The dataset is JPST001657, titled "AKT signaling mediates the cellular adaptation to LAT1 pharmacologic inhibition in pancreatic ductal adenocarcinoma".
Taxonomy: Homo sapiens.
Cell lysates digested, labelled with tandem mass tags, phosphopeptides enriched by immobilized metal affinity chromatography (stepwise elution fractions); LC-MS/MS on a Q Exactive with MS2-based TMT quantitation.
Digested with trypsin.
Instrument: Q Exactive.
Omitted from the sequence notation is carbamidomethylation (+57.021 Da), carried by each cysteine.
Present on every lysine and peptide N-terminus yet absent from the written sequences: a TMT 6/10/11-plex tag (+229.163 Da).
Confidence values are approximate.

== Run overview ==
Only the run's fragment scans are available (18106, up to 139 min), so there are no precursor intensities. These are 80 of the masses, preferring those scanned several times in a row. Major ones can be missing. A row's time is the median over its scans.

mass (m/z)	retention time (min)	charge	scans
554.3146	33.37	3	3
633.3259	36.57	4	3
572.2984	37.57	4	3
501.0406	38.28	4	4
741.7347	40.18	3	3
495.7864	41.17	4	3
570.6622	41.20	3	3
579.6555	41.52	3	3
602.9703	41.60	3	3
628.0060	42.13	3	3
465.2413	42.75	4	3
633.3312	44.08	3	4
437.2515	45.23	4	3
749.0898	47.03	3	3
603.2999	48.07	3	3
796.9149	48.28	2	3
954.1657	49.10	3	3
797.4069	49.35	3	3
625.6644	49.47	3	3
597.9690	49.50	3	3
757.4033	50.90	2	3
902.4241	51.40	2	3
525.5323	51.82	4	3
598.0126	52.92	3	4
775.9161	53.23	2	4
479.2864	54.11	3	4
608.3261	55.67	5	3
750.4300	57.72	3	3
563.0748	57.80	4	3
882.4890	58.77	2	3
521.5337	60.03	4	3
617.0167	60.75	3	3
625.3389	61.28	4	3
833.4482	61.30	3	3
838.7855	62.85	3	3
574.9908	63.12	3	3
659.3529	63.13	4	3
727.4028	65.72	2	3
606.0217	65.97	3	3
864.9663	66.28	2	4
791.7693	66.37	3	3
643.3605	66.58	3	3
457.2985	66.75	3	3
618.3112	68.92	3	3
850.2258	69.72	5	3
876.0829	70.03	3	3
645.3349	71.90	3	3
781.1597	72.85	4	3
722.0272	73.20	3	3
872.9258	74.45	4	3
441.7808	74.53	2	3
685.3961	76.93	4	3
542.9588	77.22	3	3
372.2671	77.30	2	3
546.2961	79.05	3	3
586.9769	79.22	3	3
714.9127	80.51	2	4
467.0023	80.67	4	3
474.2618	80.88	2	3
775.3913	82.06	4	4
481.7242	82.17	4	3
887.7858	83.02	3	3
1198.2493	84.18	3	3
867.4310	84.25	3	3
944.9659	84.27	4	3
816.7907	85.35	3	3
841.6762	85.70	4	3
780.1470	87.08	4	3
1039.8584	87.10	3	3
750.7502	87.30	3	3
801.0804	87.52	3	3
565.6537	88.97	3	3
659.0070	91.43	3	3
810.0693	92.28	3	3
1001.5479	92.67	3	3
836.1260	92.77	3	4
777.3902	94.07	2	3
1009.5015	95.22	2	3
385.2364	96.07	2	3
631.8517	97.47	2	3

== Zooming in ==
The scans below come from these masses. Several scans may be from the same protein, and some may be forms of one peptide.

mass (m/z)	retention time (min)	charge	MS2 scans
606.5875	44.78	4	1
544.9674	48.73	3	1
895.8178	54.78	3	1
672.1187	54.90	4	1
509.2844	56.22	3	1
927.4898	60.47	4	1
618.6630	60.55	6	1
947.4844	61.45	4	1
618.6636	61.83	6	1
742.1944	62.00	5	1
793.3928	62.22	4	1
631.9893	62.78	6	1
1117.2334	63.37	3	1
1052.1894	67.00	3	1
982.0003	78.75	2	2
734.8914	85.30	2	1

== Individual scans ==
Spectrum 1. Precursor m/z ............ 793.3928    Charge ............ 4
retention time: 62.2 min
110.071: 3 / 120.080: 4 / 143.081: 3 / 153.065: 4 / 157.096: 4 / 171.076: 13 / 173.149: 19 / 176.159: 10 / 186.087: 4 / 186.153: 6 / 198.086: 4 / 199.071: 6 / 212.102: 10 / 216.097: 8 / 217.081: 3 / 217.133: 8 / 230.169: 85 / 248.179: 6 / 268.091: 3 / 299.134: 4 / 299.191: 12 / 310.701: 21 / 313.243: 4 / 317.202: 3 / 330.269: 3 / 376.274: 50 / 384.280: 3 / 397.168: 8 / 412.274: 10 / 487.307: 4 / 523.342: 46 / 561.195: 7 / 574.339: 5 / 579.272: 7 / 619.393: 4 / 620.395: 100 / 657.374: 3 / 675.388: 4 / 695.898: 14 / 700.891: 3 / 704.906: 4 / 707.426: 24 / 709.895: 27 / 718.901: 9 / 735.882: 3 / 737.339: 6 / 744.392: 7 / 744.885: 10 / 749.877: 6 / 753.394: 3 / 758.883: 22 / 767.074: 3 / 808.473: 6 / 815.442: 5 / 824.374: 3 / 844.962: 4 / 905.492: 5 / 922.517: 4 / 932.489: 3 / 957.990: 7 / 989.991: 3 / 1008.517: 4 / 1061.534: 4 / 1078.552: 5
Proposed peptides:
* S(+79.97)ISGTSTSEKPNSM(+15.99)DTANTSPFK (0.50)
* SISGTS(+79.97)TSEKPNSM(+15.99)DTANTSPFK (0.35)
* SISGTST(+79.97)SEKPNSM(+15.99)DTANTSPFK (0.05)
* SISGTSTS(+79.97)EKPNSM(+15.99)DTANTSPFK (0.05)
Fragment ions for the leading candidate:
ion	m/z
immonium F	120.08
internal AN	186.09
internal NT-H2O	198.09
internal SE-H2O	199.07
internal PN	212.10
internal NT	216.10
internal SE	217.08
cleaved tag	230.17
internal PNS	299.13
y3²⁺	310.70
y1	376.27
b1	397.17
b2-H3PO4	412.27
internal EK	487.31
y2	523.34
internal PNSM(+15.99)D	561.20
internal SEK	574.34
b3-H2O	579.27
y3	620.40
b5-H3PO4	657.37
internal TSEK	675.39
y4	707.43
b10-H3PO4²⁺	709.90
b5-H2O	737.34
b10-H2O²⁺	749.88
b10²⁺	758.88
y5	808.47
b12-H3PO4²⁺	815.44
b6-H2O	824.37
y6-NH3	905.49
y6	922.52
b8-H3PO4	932.49
b15-H3PO4²⁺	989.99
b9-H3PO4	1061.53

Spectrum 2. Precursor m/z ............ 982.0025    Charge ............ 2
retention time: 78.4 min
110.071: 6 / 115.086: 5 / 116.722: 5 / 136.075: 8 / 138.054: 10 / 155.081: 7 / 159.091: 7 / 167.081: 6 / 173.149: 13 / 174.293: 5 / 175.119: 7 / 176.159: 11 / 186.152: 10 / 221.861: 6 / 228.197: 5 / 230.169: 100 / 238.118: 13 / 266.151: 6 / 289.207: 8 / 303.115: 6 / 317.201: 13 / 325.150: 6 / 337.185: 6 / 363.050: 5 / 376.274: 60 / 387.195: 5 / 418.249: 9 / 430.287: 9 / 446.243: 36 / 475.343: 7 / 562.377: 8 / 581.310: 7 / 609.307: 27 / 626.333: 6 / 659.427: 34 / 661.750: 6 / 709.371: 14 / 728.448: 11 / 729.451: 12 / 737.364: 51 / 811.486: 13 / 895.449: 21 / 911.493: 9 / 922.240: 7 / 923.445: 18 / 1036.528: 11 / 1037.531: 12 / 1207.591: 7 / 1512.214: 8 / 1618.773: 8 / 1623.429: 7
Proposed peptides:
* SEYQWITS(+79.97)PSVK (0.90)
* SEYQWIT(+79.97)SPSVK (0.05)
Fragment ions for the leading candidate:
ion	m/z
immonium Y	136.08
immonium W	159.09
cleaved tag	230.17
a1	289.21
b1	317.20
y1	376.27
a2	418.25
b2	446.24
y2	475.34
y3	562.38
a3	581.31
b3	609.31
y4	659.43
a4	709.37
y5-H3PO4	728.45
b4	737.36
a5	895.45
b5	923.45
b6	1036.53
b6 iso1	1037.53

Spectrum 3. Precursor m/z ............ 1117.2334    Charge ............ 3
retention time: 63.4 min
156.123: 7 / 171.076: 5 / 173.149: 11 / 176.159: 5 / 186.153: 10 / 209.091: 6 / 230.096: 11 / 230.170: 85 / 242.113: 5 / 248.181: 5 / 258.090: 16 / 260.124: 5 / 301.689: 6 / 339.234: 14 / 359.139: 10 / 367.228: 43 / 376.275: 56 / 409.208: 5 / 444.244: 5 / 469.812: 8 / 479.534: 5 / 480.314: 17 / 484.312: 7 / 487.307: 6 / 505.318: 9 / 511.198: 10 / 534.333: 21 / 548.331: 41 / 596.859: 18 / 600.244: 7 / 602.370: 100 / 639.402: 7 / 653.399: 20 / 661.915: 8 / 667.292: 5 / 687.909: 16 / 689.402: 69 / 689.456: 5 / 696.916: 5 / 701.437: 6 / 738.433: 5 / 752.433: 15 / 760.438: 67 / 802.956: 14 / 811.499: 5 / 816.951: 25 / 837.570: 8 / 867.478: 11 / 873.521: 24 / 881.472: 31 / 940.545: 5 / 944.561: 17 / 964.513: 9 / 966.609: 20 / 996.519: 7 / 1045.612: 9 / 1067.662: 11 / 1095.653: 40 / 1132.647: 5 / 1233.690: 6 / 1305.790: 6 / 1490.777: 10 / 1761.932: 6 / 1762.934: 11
Proposed peptides:
* HIKEEPLS(+79.97)EEEPCTSTAIASPEK (0.99)
Fragment ions:
ion	m/z
internal PC-CO	230.10
cleaved tag	230.17
internal STA-H2O	242.11
internal PC	258.09
internal STA	260.12
y3²⁺	301.69
a1	339.23
internal PCT	359.14
b1	367.23
y1	376.28
b2	480.31
y2-H2O	487.31
y2	505.32
b5²⁺	548.33
b6²⁺	596.86
y3	602.37
b7²⁺	653.40
b8-H3PO4²⁺	687.91
y4	689.40
b9-H3PO4²⁺	752.43
y5	760.44
b10-H3PO4²⁺	816.95
b3	837.57
y6	873.52
b11-H3PO4²⁺	881.47
y7	944.56
b4	966.61
y8	1045.61
a5	1067.66
b5	1095.65
y9	1132.65
y10	1233.69
b7	1305.79
y12	1490.78
b11-H3PO4	1761.93
b11-H3PO4 iso1	1762.93

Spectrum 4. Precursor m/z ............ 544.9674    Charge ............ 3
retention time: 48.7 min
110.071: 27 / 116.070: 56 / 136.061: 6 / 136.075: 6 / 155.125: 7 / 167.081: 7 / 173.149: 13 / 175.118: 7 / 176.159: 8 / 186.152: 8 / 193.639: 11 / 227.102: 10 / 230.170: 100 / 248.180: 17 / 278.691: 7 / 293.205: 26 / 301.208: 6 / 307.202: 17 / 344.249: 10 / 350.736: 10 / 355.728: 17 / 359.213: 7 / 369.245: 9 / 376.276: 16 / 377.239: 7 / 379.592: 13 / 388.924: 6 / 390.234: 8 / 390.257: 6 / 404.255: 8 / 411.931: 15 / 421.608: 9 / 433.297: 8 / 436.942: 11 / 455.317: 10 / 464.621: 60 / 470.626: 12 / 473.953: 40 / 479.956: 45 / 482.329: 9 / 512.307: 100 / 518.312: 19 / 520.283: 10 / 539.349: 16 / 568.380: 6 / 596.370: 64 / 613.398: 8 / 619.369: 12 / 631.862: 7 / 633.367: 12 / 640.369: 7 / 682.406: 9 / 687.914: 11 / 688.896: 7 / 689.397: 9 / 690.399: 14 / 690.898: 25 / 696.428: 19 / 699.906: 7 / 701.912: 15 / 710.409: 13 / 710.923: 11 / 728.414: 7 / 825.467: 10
Proposed peptides:
* RLGGPPKS(+79.97)GEP (0.99)
Fragment ions:
ion	m/z
y1	116.07
b1²⁺	193.64
y2-H2O	227.10
cleaved tag	230.17
b3²⁺	278.69
b4²⁺	307.20
b5²⁺	355.73
b6²⁺	404.26
b2-NH3	482.33
prec-H3PO4³⁺	512.31
b3-NH3	539.35
b4-NH3	596.37
b4	613.40
y5-H3PO4	728.41
y6-H3PO4	825.47

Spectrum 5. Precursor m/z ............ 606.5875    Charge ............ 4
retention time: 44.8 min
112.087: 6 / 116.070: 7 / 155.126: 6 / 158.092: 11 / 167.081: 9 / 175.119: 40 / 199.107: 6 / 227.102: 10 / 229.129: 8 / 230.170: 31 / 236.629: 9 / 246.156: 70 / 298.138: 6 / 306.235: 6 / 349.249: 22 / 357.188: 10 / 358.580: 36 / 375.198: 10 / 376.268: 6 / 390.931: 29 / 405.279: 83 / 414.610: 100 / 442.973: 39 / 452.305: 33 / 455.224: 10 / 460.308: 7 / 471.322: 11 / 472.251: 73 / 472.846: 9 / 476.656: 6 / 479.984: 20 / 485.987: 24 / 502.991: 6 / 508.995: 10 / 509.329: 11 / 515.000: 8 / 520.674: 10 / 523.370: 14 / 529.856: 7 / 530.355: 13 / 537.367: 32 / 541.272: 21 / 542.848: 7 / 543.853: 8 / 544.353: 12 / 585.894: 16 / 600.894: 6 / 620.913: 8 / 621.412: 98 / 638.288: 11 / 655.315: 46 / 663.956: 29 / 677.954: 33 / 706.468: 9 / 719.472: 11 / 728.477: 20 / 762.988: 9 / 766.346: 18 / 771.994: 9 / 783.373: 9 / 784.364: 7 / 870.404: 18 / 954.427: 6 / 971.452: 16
Proposed peptides:
* KKEPAITSQNS(+79.97)PEAR (0.99)
Fragment ions:
ion	m/z
immonium R-NH3	112.09
y1-NH3	158.09
y1	175.12
internal EP-CO	199.11
internal EP	227.10
y2-NH3	229.13
cleaved tag	230.17
y4²⁺	236.63
y2	246.16
internal EPA	298.14
y3-H2O	357.19
b3³⁺	358.58
y3	375.20
b4³⁺	390.93
b5³⁺	414.61
b6³⁺	452.31
y4-NH3	455.22
y4	472.25
b2²⁺	472.85
b7³⁺	485.99
b8³⁺	515.00
b3²⁺	537.37
y5-H3PO4	541.27
b4²⁺	585.89
b5²⁺	621.41
y6-H3PO4	655.32
b6²⁺	677.95
b7-H2O²⁺	719.47
b7²⁺	728.48
b8-H2O²⁺	762.99
b8²⁺	771.99
y7-H3PO4	783.37
y8-H3PO4	870.40
y9-H3PO4	971.45

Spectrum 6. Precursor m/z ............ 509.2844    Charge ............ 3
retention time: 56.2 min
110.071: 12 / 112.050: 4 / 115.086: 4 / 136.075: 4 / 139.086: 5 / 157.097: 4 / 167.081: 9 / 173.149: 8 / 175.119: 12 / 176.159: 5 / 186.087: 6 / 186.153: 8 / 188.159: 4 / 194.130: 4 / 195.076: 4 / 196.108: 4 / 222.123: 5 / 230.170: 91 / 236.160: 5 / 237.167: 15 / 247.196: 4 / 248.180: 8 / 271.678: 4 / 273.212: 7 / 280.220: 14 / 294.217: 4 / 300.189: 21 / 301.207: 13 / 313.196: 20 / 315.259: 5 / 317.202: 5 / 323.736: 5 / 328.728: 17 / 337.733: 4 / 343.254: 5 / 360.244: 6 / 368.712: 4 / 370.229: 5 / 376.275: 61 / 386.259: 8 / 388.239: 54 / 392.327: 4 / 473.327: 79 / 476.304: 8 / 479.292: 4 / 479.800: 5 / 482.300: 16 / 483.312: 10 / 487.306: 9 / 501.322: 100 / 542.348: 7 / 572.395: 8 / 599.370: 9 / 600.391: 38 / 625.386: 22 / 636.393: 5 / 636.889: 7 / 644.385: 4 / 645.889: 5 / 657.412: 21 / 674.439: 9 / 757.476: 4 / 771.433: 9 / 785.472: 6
Proposed peptides:
* ASLVGQTS(+79.97)PK (0.98)
Fragment ions:
ion	m/z
internal VG	157.10
internal GQ	186.09
cleaved tag	230.17
y2²⁺	237.17
y3-H3PO4²⁺	271.68
a1	273.21
internal SLV	300.19
b1	301.21
a2	360.24
b2-H2O	370.23
y1	376.28
b2	388.24
y2	473.33
b3-H2O	483.31
b3	501.32
y3-H3PO4	542.35
a4	572.40
b4	600.39
b5	657.41
a6	757.48
b6	785.47

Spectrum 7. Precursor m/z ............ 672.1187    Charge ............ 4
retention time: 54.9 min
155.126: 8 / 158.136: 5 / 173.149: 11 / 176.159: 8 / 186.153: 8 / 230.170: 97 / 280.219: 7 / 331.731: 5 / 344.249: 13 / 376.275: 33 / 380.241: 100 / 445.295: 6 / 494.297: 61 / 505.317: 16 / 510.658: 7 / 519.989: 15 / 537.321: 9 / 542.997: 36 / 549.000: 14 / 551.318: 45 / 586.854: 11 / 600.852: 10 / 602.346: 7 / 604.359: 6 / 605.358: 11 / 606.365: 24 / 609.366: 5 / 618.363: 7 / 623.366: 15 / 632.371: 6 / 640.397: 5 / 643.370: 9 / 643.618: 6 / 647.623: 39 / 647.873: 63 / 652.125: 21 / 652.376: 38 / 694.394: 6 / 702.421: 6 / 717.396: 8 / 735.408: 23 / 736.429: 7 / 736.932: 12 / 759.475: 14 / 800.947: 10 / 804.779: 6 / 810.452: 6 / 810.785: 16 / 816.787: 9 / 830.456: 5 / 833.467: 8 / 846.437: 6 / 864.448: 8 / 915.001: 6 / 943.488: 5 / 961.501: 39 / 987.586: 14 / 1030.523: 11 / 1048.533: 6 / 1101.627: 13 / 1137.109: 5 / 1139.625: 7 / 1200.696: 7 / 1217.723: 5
Proposed peptides:
* KGDIDNVKS(+79.97)PEETEK (0.99)
Fragment ions:
ion	m/z
cleaved tag	230.17
y1	376.28
b3²⁺	380.24
b5²⁺	494.30
y2	505.32
b8³⁺	519.99
b6²⁺	551.32
b7²⁺	600.85
y3	606.37
prec-H3PO4⁴⁺	647.62
prec-H3PO4⁴⁺ iso1	647.87
y8-H3PO4²⁺	694.39
y4-H2O	717.40
y4	735.41
b3	759.48
y10-H3PO4²⁺	800.95
y5-H2O	846.44
y5	864.45
y12-H3PO4²⁺	915.00
y6-H2O	943.49
y6	961.50
b5	987.59
y7-H3PO4	1030.52
b6	1101.63
b7	1200.70

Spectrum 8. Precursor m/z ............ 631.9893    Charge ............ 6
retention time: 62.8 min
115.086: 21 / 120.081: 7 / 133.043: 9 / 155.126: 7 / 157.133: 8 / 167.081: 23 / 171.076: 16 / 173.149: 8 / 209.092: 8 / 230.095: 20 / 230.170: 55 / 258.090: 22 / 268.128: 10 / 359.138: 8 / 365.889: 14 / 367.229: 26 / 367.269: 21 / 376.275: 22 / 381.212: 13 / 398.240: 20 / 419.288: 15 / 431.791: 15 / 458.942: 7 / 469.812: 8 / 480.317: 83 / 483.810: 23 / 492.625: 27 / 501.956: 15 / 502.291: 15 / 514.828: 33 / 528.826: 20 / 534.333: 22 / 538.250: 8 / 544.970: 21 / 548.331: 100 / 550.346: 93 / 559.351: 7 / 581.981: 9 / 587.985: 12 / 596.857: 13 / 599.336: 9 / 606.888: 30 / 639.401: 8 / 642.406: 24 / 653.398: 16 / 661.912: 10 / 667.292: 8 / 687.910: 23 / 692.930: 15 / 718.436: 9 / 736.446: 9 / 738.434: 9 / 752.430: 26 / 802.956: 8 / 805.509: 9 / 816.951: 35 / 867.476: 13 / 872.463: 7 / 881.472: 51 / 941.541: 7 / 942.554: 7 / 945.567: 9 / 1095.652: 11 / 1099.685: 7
Against scan 3, the neutral mass is about 437.21 Da heavier. Shared peaks include that scan's b1, b2, b5, b5²⁺, b6²⁺, b7²⁺ and y1.
Proposed peptides:
* HIKEEPLS(+79.97)EEEPCTSTAIAS(+79.97)PEKK (0.99)
Fragment ions:
ion	m/z
immonium C(cam)	133.04
internal PC-CO	230.10
cleaved tag	230.17
internal PC	258.09
internal PCT	359.14
b5³⁺	365.89
b1	367.23
y2²⁺	367.27
y1	376.28
b6³⁺	398.24
b3²⁺	419.29
y3²⁺	431.79
b2	480.32
b4²⁺	483.81
y5-H3PO4²⁺	514.83
b5²⁺	548.33
y6-H3PO4²⁺	550.35
b6²⁺	596.86
y6²⁺	599.34
y7-H3PO4²⁺	606.89
y8-H3PO4²⁺	642.41
b7²⁺	653.40
b8-H3PO4²⁺	687.91
y9-H3PO4²⁺	692.93
y10-H3PO4²⁺	736.45
b9-H3PO4²⁺	752.43
b10-H3PO4²⁺	816.95
b11-H3PO4²⁺	881.47
b5	1095.65
y6-H3PO4	1099.69

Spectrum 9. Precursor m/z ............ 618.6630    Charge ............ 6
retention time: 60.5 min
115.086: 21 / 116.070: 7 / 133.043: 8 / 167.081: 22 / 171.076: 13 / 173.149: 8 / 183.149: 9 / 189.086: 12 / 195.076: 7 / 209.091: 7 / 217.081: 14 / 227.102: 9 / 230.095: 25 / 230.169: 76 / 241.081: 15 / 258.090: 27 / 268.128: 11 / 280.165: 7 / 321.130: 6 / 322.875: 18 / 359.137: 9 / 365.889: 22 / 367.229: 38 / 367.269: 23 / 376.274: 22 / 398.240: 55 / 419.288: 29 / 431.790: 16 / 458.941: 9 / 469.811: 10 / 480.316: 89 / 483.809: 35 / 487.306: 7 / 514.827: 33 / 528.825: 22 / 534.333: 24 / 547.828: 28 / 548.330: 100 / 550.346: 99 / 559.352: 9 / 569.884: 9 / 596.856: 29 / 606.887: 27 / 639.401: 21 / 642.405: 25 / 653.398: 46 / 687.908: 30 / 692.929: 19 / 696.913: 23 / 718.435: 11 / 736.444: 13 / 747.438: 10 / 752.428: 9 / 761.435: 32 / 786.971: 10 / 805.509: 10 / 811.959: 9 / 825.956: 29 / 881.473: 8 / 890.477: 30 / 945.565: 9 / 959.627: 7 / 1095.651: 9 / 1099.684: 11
Against scan 8, the neutral mass is about 79.96 Da lighter. Shared peaks include scan 8's b5²⁺, b5³⁺, b6²⁺, b6³⁺, b7²⁺, y1, y2²⁺ and y3²⁺.
Proposed peptides:
* HIKEEPLSEEEPCTSTAIAS(+79.97)PEKK (0.98)
Fragment ions:
ion	m/z
immonium C(cam)	133.04
internal TS-H2O	171.08
internal TS	189.09
internal EP-H2O	209.09
internal SE	217.08
internal EP	227.10
internal PC-CO	230.10
cleaved tag	230.17
internal PC	258.09
b4³⁺	322.88
internal PCT	359.14
b5³⁺	365.89
b1	367.23
y2²⁺	367.27
y1	376.27
b6³⁺	398.24
b3²⁺	419.29
y3²⁺	431.79
b2	480.32
b4²⁺	483.81
internal KE	487.31
y5-H3PO4²⁺	514.83
b5²⁺	548.33
y6-H3PO4²⁺	550.35
b6²⁺	596.86
y7-H3PO4²⁺	606.89
y8-H3PO4²⁺	642.41
b7²⁺	653.40
b8-H2O²⁺	687.91
y9-H3PO4²⁺	692.93
b8²⁺	696.91
y10-H3PO4²⁺	736.44
b9-H2O²⁺	752.43
b9²⁺	761.44
y11-H3PO4²⁺	786.97
b10²⁺	825.96
b11-H2O²⁺	881.47
b11²⁺	890.48
y4	959.63
b5	1095.65
y6-H3PO4	1099.68

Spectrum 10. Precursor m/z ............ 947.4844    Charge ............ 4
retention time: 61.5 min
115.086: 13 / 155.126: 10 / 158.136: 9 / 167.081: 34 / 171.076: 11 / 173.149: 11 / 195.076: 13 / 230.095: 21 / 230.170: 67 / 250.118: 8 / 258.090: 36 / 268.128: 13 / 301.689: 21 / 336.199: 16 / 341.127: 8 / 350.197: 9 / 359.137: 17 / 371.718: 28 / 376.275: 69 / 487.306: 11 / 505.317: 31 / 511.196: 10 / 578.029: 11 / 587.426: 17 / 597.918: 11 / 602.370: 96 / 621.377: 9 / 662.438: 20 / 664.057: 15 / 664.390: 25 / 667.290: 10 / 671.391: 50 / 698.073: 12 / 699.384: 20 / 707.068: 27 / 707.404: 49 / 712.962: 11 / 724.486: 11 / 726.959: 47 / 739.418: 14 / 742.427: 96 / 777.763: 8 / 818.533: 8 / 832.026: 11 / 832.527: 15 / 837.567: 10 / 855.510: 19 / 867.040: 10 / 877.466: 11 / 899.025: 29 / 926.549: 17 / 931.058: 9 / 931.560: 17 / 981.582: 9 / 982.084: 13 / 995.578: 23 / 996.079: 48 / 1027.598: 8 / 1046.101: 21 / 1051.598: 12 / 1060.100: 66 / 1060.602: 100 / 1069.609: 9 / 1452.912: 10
Relative to scan 3, this peptide measures about 437.23 Da heavier. The peaks in common include scan 3's y1, y2, y3 and y3²⁺.
Proposed peptides:
* KHIKEEPLS(+79.97)EEEPCTSTAIAS(+79.97)PEK (0.99)
Fragment ions:
ion	m/z
internal PC-CO	230.10
cleaved tag	230.17
internal PC	258.09
y3²⁺	301.69
y4-H3PO4²⁺	336.20
internal PCT-H2O	341.13
internal PCT	359.14
y5-H3PO4²⁺	371.72
y1	376.28
y2-H2O	487.31
y2	505.32
b1	587.43
b4²⁺	597.92
y3	602.37
b5²⁺	662.44
y4-H3PO4	671.39
b2	724.49
b6²⁺	726.96
y5-H3PO4	742.43
b8²⁺	832.03
b8²⁺ iso1	832.53
b3	837.57
y6-H3PO4	855.51
y7-H3PO4	926.55
b10-H3PO4²⁺	931.06
b10-H3PO4²⁺ iso1	931.56
b11-H3PO4²⁺	995.58
b11-H3PO4²⁺ iso1	996.08
y8-H3PO4	1027.60
b12-H3PO4²⁺	1060.10
b12-H3PO4²⁺ iso1	1060.60
b6	1452.91

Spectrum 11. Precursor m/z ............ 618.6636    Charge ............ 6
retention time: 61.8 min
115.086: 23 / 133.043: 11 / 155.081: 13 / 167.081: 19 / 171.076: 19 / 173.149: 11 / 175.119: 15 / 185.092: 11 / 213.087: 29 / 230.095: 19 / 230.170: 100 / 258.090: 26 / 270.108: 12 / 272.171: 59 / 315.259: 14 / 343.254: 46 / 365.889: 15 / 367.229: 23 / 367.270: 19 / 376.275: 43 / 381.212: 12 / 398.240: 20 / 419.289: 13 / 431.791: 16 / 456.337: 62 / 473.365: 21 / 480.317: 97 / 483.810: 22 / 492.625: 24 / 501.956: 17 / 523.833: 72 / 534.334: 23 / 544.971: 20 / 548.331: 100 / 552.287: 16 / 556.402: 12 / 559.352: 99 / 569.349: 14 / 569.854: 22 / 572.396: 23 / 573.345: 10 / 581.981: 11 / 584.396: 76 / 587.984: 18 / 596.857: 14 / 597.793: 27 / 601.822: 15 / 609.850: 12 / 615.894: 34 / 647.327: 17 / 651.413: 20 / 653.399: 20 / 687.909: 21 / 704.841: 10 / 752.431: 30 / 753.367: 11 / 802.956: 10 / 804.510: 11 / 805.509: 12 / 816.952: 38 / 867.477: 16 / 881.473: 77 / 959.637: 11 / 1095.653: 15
The same precursor as scan 9. A modification may sit on another residue here, which would move the fragments between the two sites. Recurring here: scan 9's b5³⁺, b6²⁺, b6³⁺, b7²⁺, y1, y2²⁺, y3²⁺ and y4.
Proposed peptides:
* HIKEEPLS(+79.97)EEEPCTSTAIASPEKK (0.99)
Fragment ions:
ion	m/z
immonium C(cam)	133.04
internal SP-H2O	167.08
internal SP	185.09
internal PC-CO	230.10
cleaved tag	230.17
internal PC	258.09
b5³⁺	365.89
b1	367.23
y2²⁺	367.27
y1	376.28
b6³⁺	398.24
b3²⁺	419.29
y3²⁺	431.79
b2	480.32
b4²⁺	483.81
y5²⁺	523.83
b5²⁺	548.33
y6²⁺	559.35
b6²⁺	596.86
y7²⁺	615.89
y8²⁺	651.41
b7²⁺	653.40
b8-H3PO4²⁺	687.91
b9-H3PO4²⁺	752.43
b10-H3PO4²⁺	816.95
y12-NH3²⁺	867.48
b11-H3PO4²⁺	881.47
y4	959.64
b5	1095.65

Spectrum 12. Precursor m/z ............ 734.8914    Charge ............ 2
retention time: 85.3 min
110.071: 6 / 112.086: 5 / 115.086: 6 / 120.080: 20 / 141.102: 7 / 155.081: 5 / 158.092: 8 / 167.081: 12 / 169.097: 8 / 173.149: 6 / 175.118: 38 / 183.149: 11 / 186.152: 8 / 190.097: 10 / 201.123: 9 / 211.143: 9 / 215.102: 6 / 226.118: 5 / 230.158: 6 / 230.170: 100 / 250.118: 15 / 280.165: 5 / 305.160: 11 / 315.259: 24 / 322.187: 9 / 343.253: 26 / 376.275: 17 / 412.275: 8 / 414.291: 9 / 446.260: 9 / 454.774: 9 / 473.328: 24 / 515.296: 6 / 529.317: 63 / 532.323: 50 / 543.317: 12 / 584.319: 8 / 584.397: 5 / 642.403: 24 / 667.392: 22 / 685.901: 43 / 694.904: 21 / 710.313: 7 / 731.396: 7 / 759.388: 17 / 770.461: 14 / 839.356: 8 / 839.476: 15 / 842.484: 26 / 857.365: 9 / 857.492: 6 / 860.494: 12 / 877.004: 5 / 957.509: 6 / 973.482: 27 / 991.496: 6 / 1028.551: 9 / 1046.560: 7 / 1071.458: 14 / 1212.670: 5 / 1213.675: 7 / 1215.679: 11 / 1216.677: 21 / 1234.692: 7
Proposed peptides:
* IADLQS(+79.97)PLFR (0.99)
Fragment ions:
ion	m/z
immonium R-NH3	112.09
immonium F	120.08
y1-NH3	158.09
y1	175.12
internal PL-CO	183.15
internal PL	211.14
cleaved tag	230.17
y2-NH3	305.16
a1	315.26
y2	322.19
b1	343.25
b2	414.29
y4-NH3	515.30
b3	529.32
y4	532.32
b4	642.40
prec-H3PO4²⁺	685.90
b5	770.46
b6-H3PO4	839.48
y7-H3PO4	842.48
y8-H3PO4	957.51
y9-H3PO4	1028.55

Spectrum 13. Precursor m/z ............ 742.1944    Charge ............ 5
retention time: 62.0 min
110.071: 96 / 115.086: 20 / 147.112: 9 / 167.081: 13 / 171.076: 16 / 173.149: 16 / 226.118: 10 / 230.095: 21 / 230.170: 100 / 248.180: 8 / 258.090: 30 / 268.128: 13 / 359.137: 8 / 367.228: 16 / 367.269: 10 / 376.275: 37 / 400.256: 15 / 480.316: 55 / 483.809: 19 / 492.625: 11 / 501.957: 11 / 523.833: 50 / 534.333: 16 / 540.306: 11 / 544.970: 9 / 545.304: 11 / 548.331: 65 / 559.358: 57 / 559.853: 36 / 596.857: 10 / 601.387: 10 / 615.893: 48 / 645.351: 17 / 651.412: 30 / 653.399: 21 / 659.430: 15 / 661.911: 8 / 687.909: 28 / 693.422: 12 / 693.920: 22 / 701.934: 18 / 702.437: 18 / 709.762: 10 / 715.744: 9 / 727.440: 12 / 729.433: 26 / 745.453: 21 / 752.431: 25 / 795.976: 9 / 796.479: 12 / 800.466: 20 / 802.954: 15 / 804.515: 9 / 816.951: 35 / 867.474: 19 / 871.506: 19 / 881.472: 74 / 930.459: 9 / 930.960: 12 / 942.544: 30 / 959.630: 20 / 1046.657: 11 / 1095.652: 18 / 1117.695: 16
Same neutral mass as scan 9, at another charge. A modification may sit on another residue here, which would move the fragments between the two sites. Shared peaks include that scan's b4²⁺, b5, b5²⁺, b6²⁺, b7²⁺, y1, y2²⁺ and y4.
Proposed peptides:
* HIKEEPLS(+79.97)EEEPCTSTAIASPEKK (0.99)
Fragment ions:
ion	m/z
immonium H	110.07
internal PC-CO	230.10
cleaved tag	230.17
internal PC	258.09
internal PCT	359.14
b1	367.23
y2²⁺	367.27
y1	376.28
b2	480.32
b4²⁺	483.81
y5²⁺	523.83
b5²⁺	548.33
b6²⁺	596.86
y7²⁺	615.89
y8²⁺	651.41
b7²⁺	653.40
b8-H3PO4²⁺	687.91
y9-NH3²⁺	693.42
y9²⁺	701.93
y9²⁺ iso1	702.44
internal IKEE	729.43
y10²⁺	745.45
b9-H3PO4²⁺	752.43
y11²⁺	795.98
y11²⁺ iso1	796.48
b10-H3PO4²⁺	816.95
y12-NH3²⁺	867.47
b11-H3PO4²⁺	881.47
b11²⁺	930.46
b11²⁺ iso1	930.96
y4	959.63
y5	1046.66
b5	1095.65
y6	1117.70

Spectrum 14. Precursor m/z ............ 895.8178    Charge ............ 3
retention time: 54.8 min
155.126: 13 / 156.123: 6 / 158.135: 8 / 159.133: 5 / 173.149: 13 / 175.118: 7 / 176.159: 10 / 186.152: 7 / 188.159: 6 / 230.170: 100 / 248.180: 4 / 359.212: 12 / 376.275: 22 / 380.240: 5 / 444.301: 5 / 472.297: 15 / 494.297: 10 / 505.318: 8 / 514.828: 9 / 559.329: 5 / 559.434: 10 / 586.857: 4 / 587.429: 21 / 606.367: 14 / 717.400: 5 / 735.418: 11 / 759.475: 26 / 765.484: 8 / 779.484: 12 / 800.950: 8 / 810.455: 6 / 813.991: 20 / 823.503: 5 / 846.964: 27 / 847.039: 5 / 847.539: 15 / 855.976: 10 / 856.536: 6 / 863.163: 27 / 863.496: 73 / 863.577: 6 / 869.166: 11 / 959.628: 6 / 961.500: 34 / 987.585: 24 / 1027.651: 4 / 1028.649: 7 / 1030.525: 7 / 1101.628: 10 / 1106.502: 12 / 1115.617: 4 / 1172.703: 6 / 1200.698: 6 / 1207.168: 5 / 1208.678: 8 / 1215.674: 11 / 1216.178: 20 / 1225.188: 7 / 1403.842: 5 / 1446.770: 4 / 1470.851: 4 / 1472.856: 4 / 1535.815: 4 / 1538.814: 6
The same neutral mass as scan 7, in a different charge state and at about the same time. Shared peaks include scan 7's b5, b5²⁺, b6, b7, y1, y2, y3 and y6.
Proposed peptides:
* KGDIDNVKS(+79.97)PEETEK (0.90)
Fragment ions:
ion	m/z
cleaved tag	230.17
y1	376.28
b3²⁺	380.24
b5²⁺	494.30
y2	505.32
a1	559.43
b1	587.43
y3	606.37
y4-H2O	717.40
b3	759.48
b8²⁺	779.48
y10-H3PO4²⁺	800.95
b9-H3PO4²⁺	813.99
prec-H3PO4³⁺	863.16
prec-H3PO4³⁺ iso1	863.50
y6	961.50
b5	987.59
y7-H3PO4	1030.53
b6	1101.63
a7	1172.70
b7	1200.70

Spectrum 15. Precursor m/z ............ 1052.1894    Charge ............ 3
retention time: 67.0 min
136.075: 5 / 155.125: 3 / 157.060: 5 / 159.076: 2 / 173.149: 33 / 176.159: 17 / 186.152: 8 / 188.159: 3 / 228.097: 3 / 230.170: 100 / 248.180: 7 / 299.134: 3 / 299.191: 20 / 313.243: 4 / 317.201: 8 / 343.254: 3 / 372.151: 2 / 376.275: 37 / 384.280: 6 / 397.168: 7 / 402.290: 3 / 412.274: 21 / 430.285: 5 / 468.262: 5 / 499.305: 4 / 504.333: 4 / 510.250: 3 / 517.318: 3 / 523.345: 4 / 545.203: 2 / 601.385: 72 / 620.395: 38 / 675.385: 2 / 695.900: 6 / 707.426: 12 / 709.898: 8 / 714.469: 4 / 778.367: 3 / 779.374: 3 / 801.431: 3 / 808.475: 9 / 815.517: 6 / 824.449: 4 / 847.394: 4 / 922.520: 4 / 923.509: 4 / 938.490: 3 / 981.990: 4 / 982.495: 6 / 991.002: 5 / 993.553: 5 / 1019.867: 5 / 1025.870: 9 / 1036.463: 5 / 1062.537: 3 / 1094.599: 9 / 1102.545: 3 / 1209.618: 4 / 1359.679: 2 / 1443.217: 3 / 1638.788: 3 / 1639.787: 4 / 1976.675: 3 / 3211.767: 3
Proposed peptides:
* SISGTS(+79.97)TSEKPNSMDTANTSPFK (0.45)
* SISGTST(+79.97)SEKPNSMDTANTSPFK (0.25)
* SISGTSTS(+79.97)EKPNSMDTANTSPFK (0.20)
Fragment ions for the leading candidate:
ion	m/z
cleaved tag	230.17
internal PNS	299.13
b1	317.20
y1	376.28
a2	402.29
b2-H2O	412.27
b2	430.29
b3-H2O	499.31
b3	517.32
y2	523.35
internal PNSMD	545.20
y3	620.40
b5	675.39
y4	707.43
b10-H3PO4²⁺	709.90
y5	808.48
y6	922.52
b15-H3PO4²⁺	981.99
b15-H3PO4²⁺ iso1	982.50
y7	993.55
y8	1094.60
y9	1209.62
y13	1638.79
y13 iso1	1639.79

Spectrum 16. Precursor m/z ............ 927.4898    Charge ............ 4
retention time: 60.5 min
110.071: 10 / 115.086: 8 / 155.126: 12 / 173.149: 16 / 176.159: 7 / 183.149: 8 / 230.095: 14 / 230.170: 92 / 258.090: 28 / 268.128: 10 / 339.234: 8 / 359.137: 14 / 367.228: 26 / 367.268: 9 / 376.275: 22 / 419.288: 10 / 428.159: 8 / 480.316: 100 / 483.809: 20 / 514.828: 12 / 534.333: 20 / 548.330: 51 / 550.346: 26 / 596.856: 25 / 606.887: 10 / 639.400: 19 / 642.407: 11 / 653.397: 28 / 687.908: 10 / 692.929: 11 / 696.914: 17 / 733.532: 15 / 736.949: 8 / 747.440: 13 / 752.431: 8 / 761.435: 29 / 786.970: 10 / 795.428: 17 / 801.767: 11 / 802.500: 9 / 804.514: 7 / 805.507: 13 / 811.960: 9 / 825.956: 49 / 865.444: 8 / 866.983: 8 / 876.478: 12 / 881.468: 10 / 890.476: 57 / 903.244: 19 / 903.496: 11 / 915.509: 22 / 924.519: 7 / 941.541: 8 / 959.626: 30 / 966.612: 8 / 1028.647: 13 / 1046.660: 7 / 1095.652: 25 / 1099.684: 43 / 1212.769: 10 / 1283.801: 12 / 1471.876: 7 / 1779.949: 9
The same neutral mass as scan 9, at another charge and at about the same time. The peaks in common include that scan's b7²⁺, b8²⁺, b9²⁺, b10²⁺, b11²⁺, y1, y2²⁺ and y4.
Proposed peptides:
* HIKEEPLSEEEPCTSTAIAS(+79.97)PEKK (0.99)
Fragment ions:
ion	m/z
immonium H	110.07
internal PC-CO	230.10
cleaved tag	230.17
internal PC	258.09
a1	339.23
internal PCT	359.14
b1	367.23
y2²⁺	367.27
y1	376.28
b3²⁺	419.29
b2	480.32
b4²⁺	483.81
y5-H3PO4²⁺	514.83
b5²⁺	548.33
y6-H3PO4²⁺	550.35
b6²⁺	596.86
y7-H3PO4²⁺	606.89
y8-H3PO4²⁺	642.41
b7²⁺	653.40
b8-H2O²⁺	687.91
y9-H3PO4²⁺	692.93
b8²⁺	696.91
y2	733.53
b9-H2O²⁺	752.43
b9²⁺	761.44
y11-H3PO4²⁺	786.97
b10²⁺	825.96
y12-H3PO4²⁺	866.98
b11-H2O²⁺	881.47
b11²⁺	890.48
y13-H3PO4²⁺	915.51
y4	959.63
b4	966.61
y5-H3PO4	1028.65
b5	1095.65
y6-H3PO4	1099.68
y7-H3PO4	1212.77
y8-H3PO4	1283.80
y10-H3PO4	1471.88
b11	1779.95

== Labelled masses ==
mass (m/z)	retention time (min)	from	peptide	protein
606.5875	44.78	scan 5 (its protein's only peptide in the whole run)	KKEPAITSQNS(+79.97)PEAR	TCEA1 (rests on one peptide)
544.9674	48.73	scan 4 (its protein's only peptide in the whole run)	RLGGPPKS(+79.97)GEP	PHF23 (rests on one peptide)
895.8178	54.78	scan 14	KGDIDNVKS(+79.97)PEETEK	BPTF
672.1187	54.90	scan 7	KGDIDNVKS(+79.97)PEETEK	BPTF
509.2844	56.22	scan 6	ASLVGQTS(+79.97)PK	NOP58
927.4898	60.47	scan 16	HIKEEPLSEEEPCTSTAIAS(+79.97)PEKK	NOP58
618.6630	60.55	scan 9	HIKEEPLSEEEPCTSTAIAS(+79.97)PEKK	NOP58
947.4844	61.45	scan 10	KHIKEEPLS(+79.97)EEEPCTSTAIAS(+79.97)PEK	NOP58
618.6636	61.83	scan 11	HIKEEPLS(+79.97)EEEPCTSTAIASPEKK	NOP58
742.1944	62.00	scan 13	HIKEEPLS(+79.97)EEEPCTSTAIASPEKK	NOP58
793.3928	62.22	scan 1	S(+79.97)ISGTSTSEKPNSM(+15.99)DTANTSPFK (site uncertain)	RASAL2 (or a close relative)
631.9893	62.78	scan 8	HIKEEPLS(+79.97)EEEPCTSTAIAS(+79.97)PEKK	NOP58
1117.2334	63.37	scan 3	HIKEEPLS(+79.97)EEEPCTSTAIASPEK	NOP58
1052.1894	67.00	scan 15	SISGTS(+79.97)TSEKPNSMDTANTSPFK (site uncertain)	RASAL2 (or a close relative)
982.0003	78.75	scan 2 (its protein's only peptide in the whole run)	SEYQWITS(+79.97)PSVK (site uncertain)	CEP78 (rests on one peptide)
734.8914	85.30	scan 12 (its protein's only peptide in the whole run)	IADLQS(+79.97)PLFR	SACS (rests on one peptide)

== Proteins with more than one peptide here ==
- Scans 3, 6, 8, 9, 10, 11, 13 and 16: 4 peptides of Nucleolar protein 58 (NOP58, Q9Y2X3). These scans cover residues 344-353 and 494-518 of its 529 residues.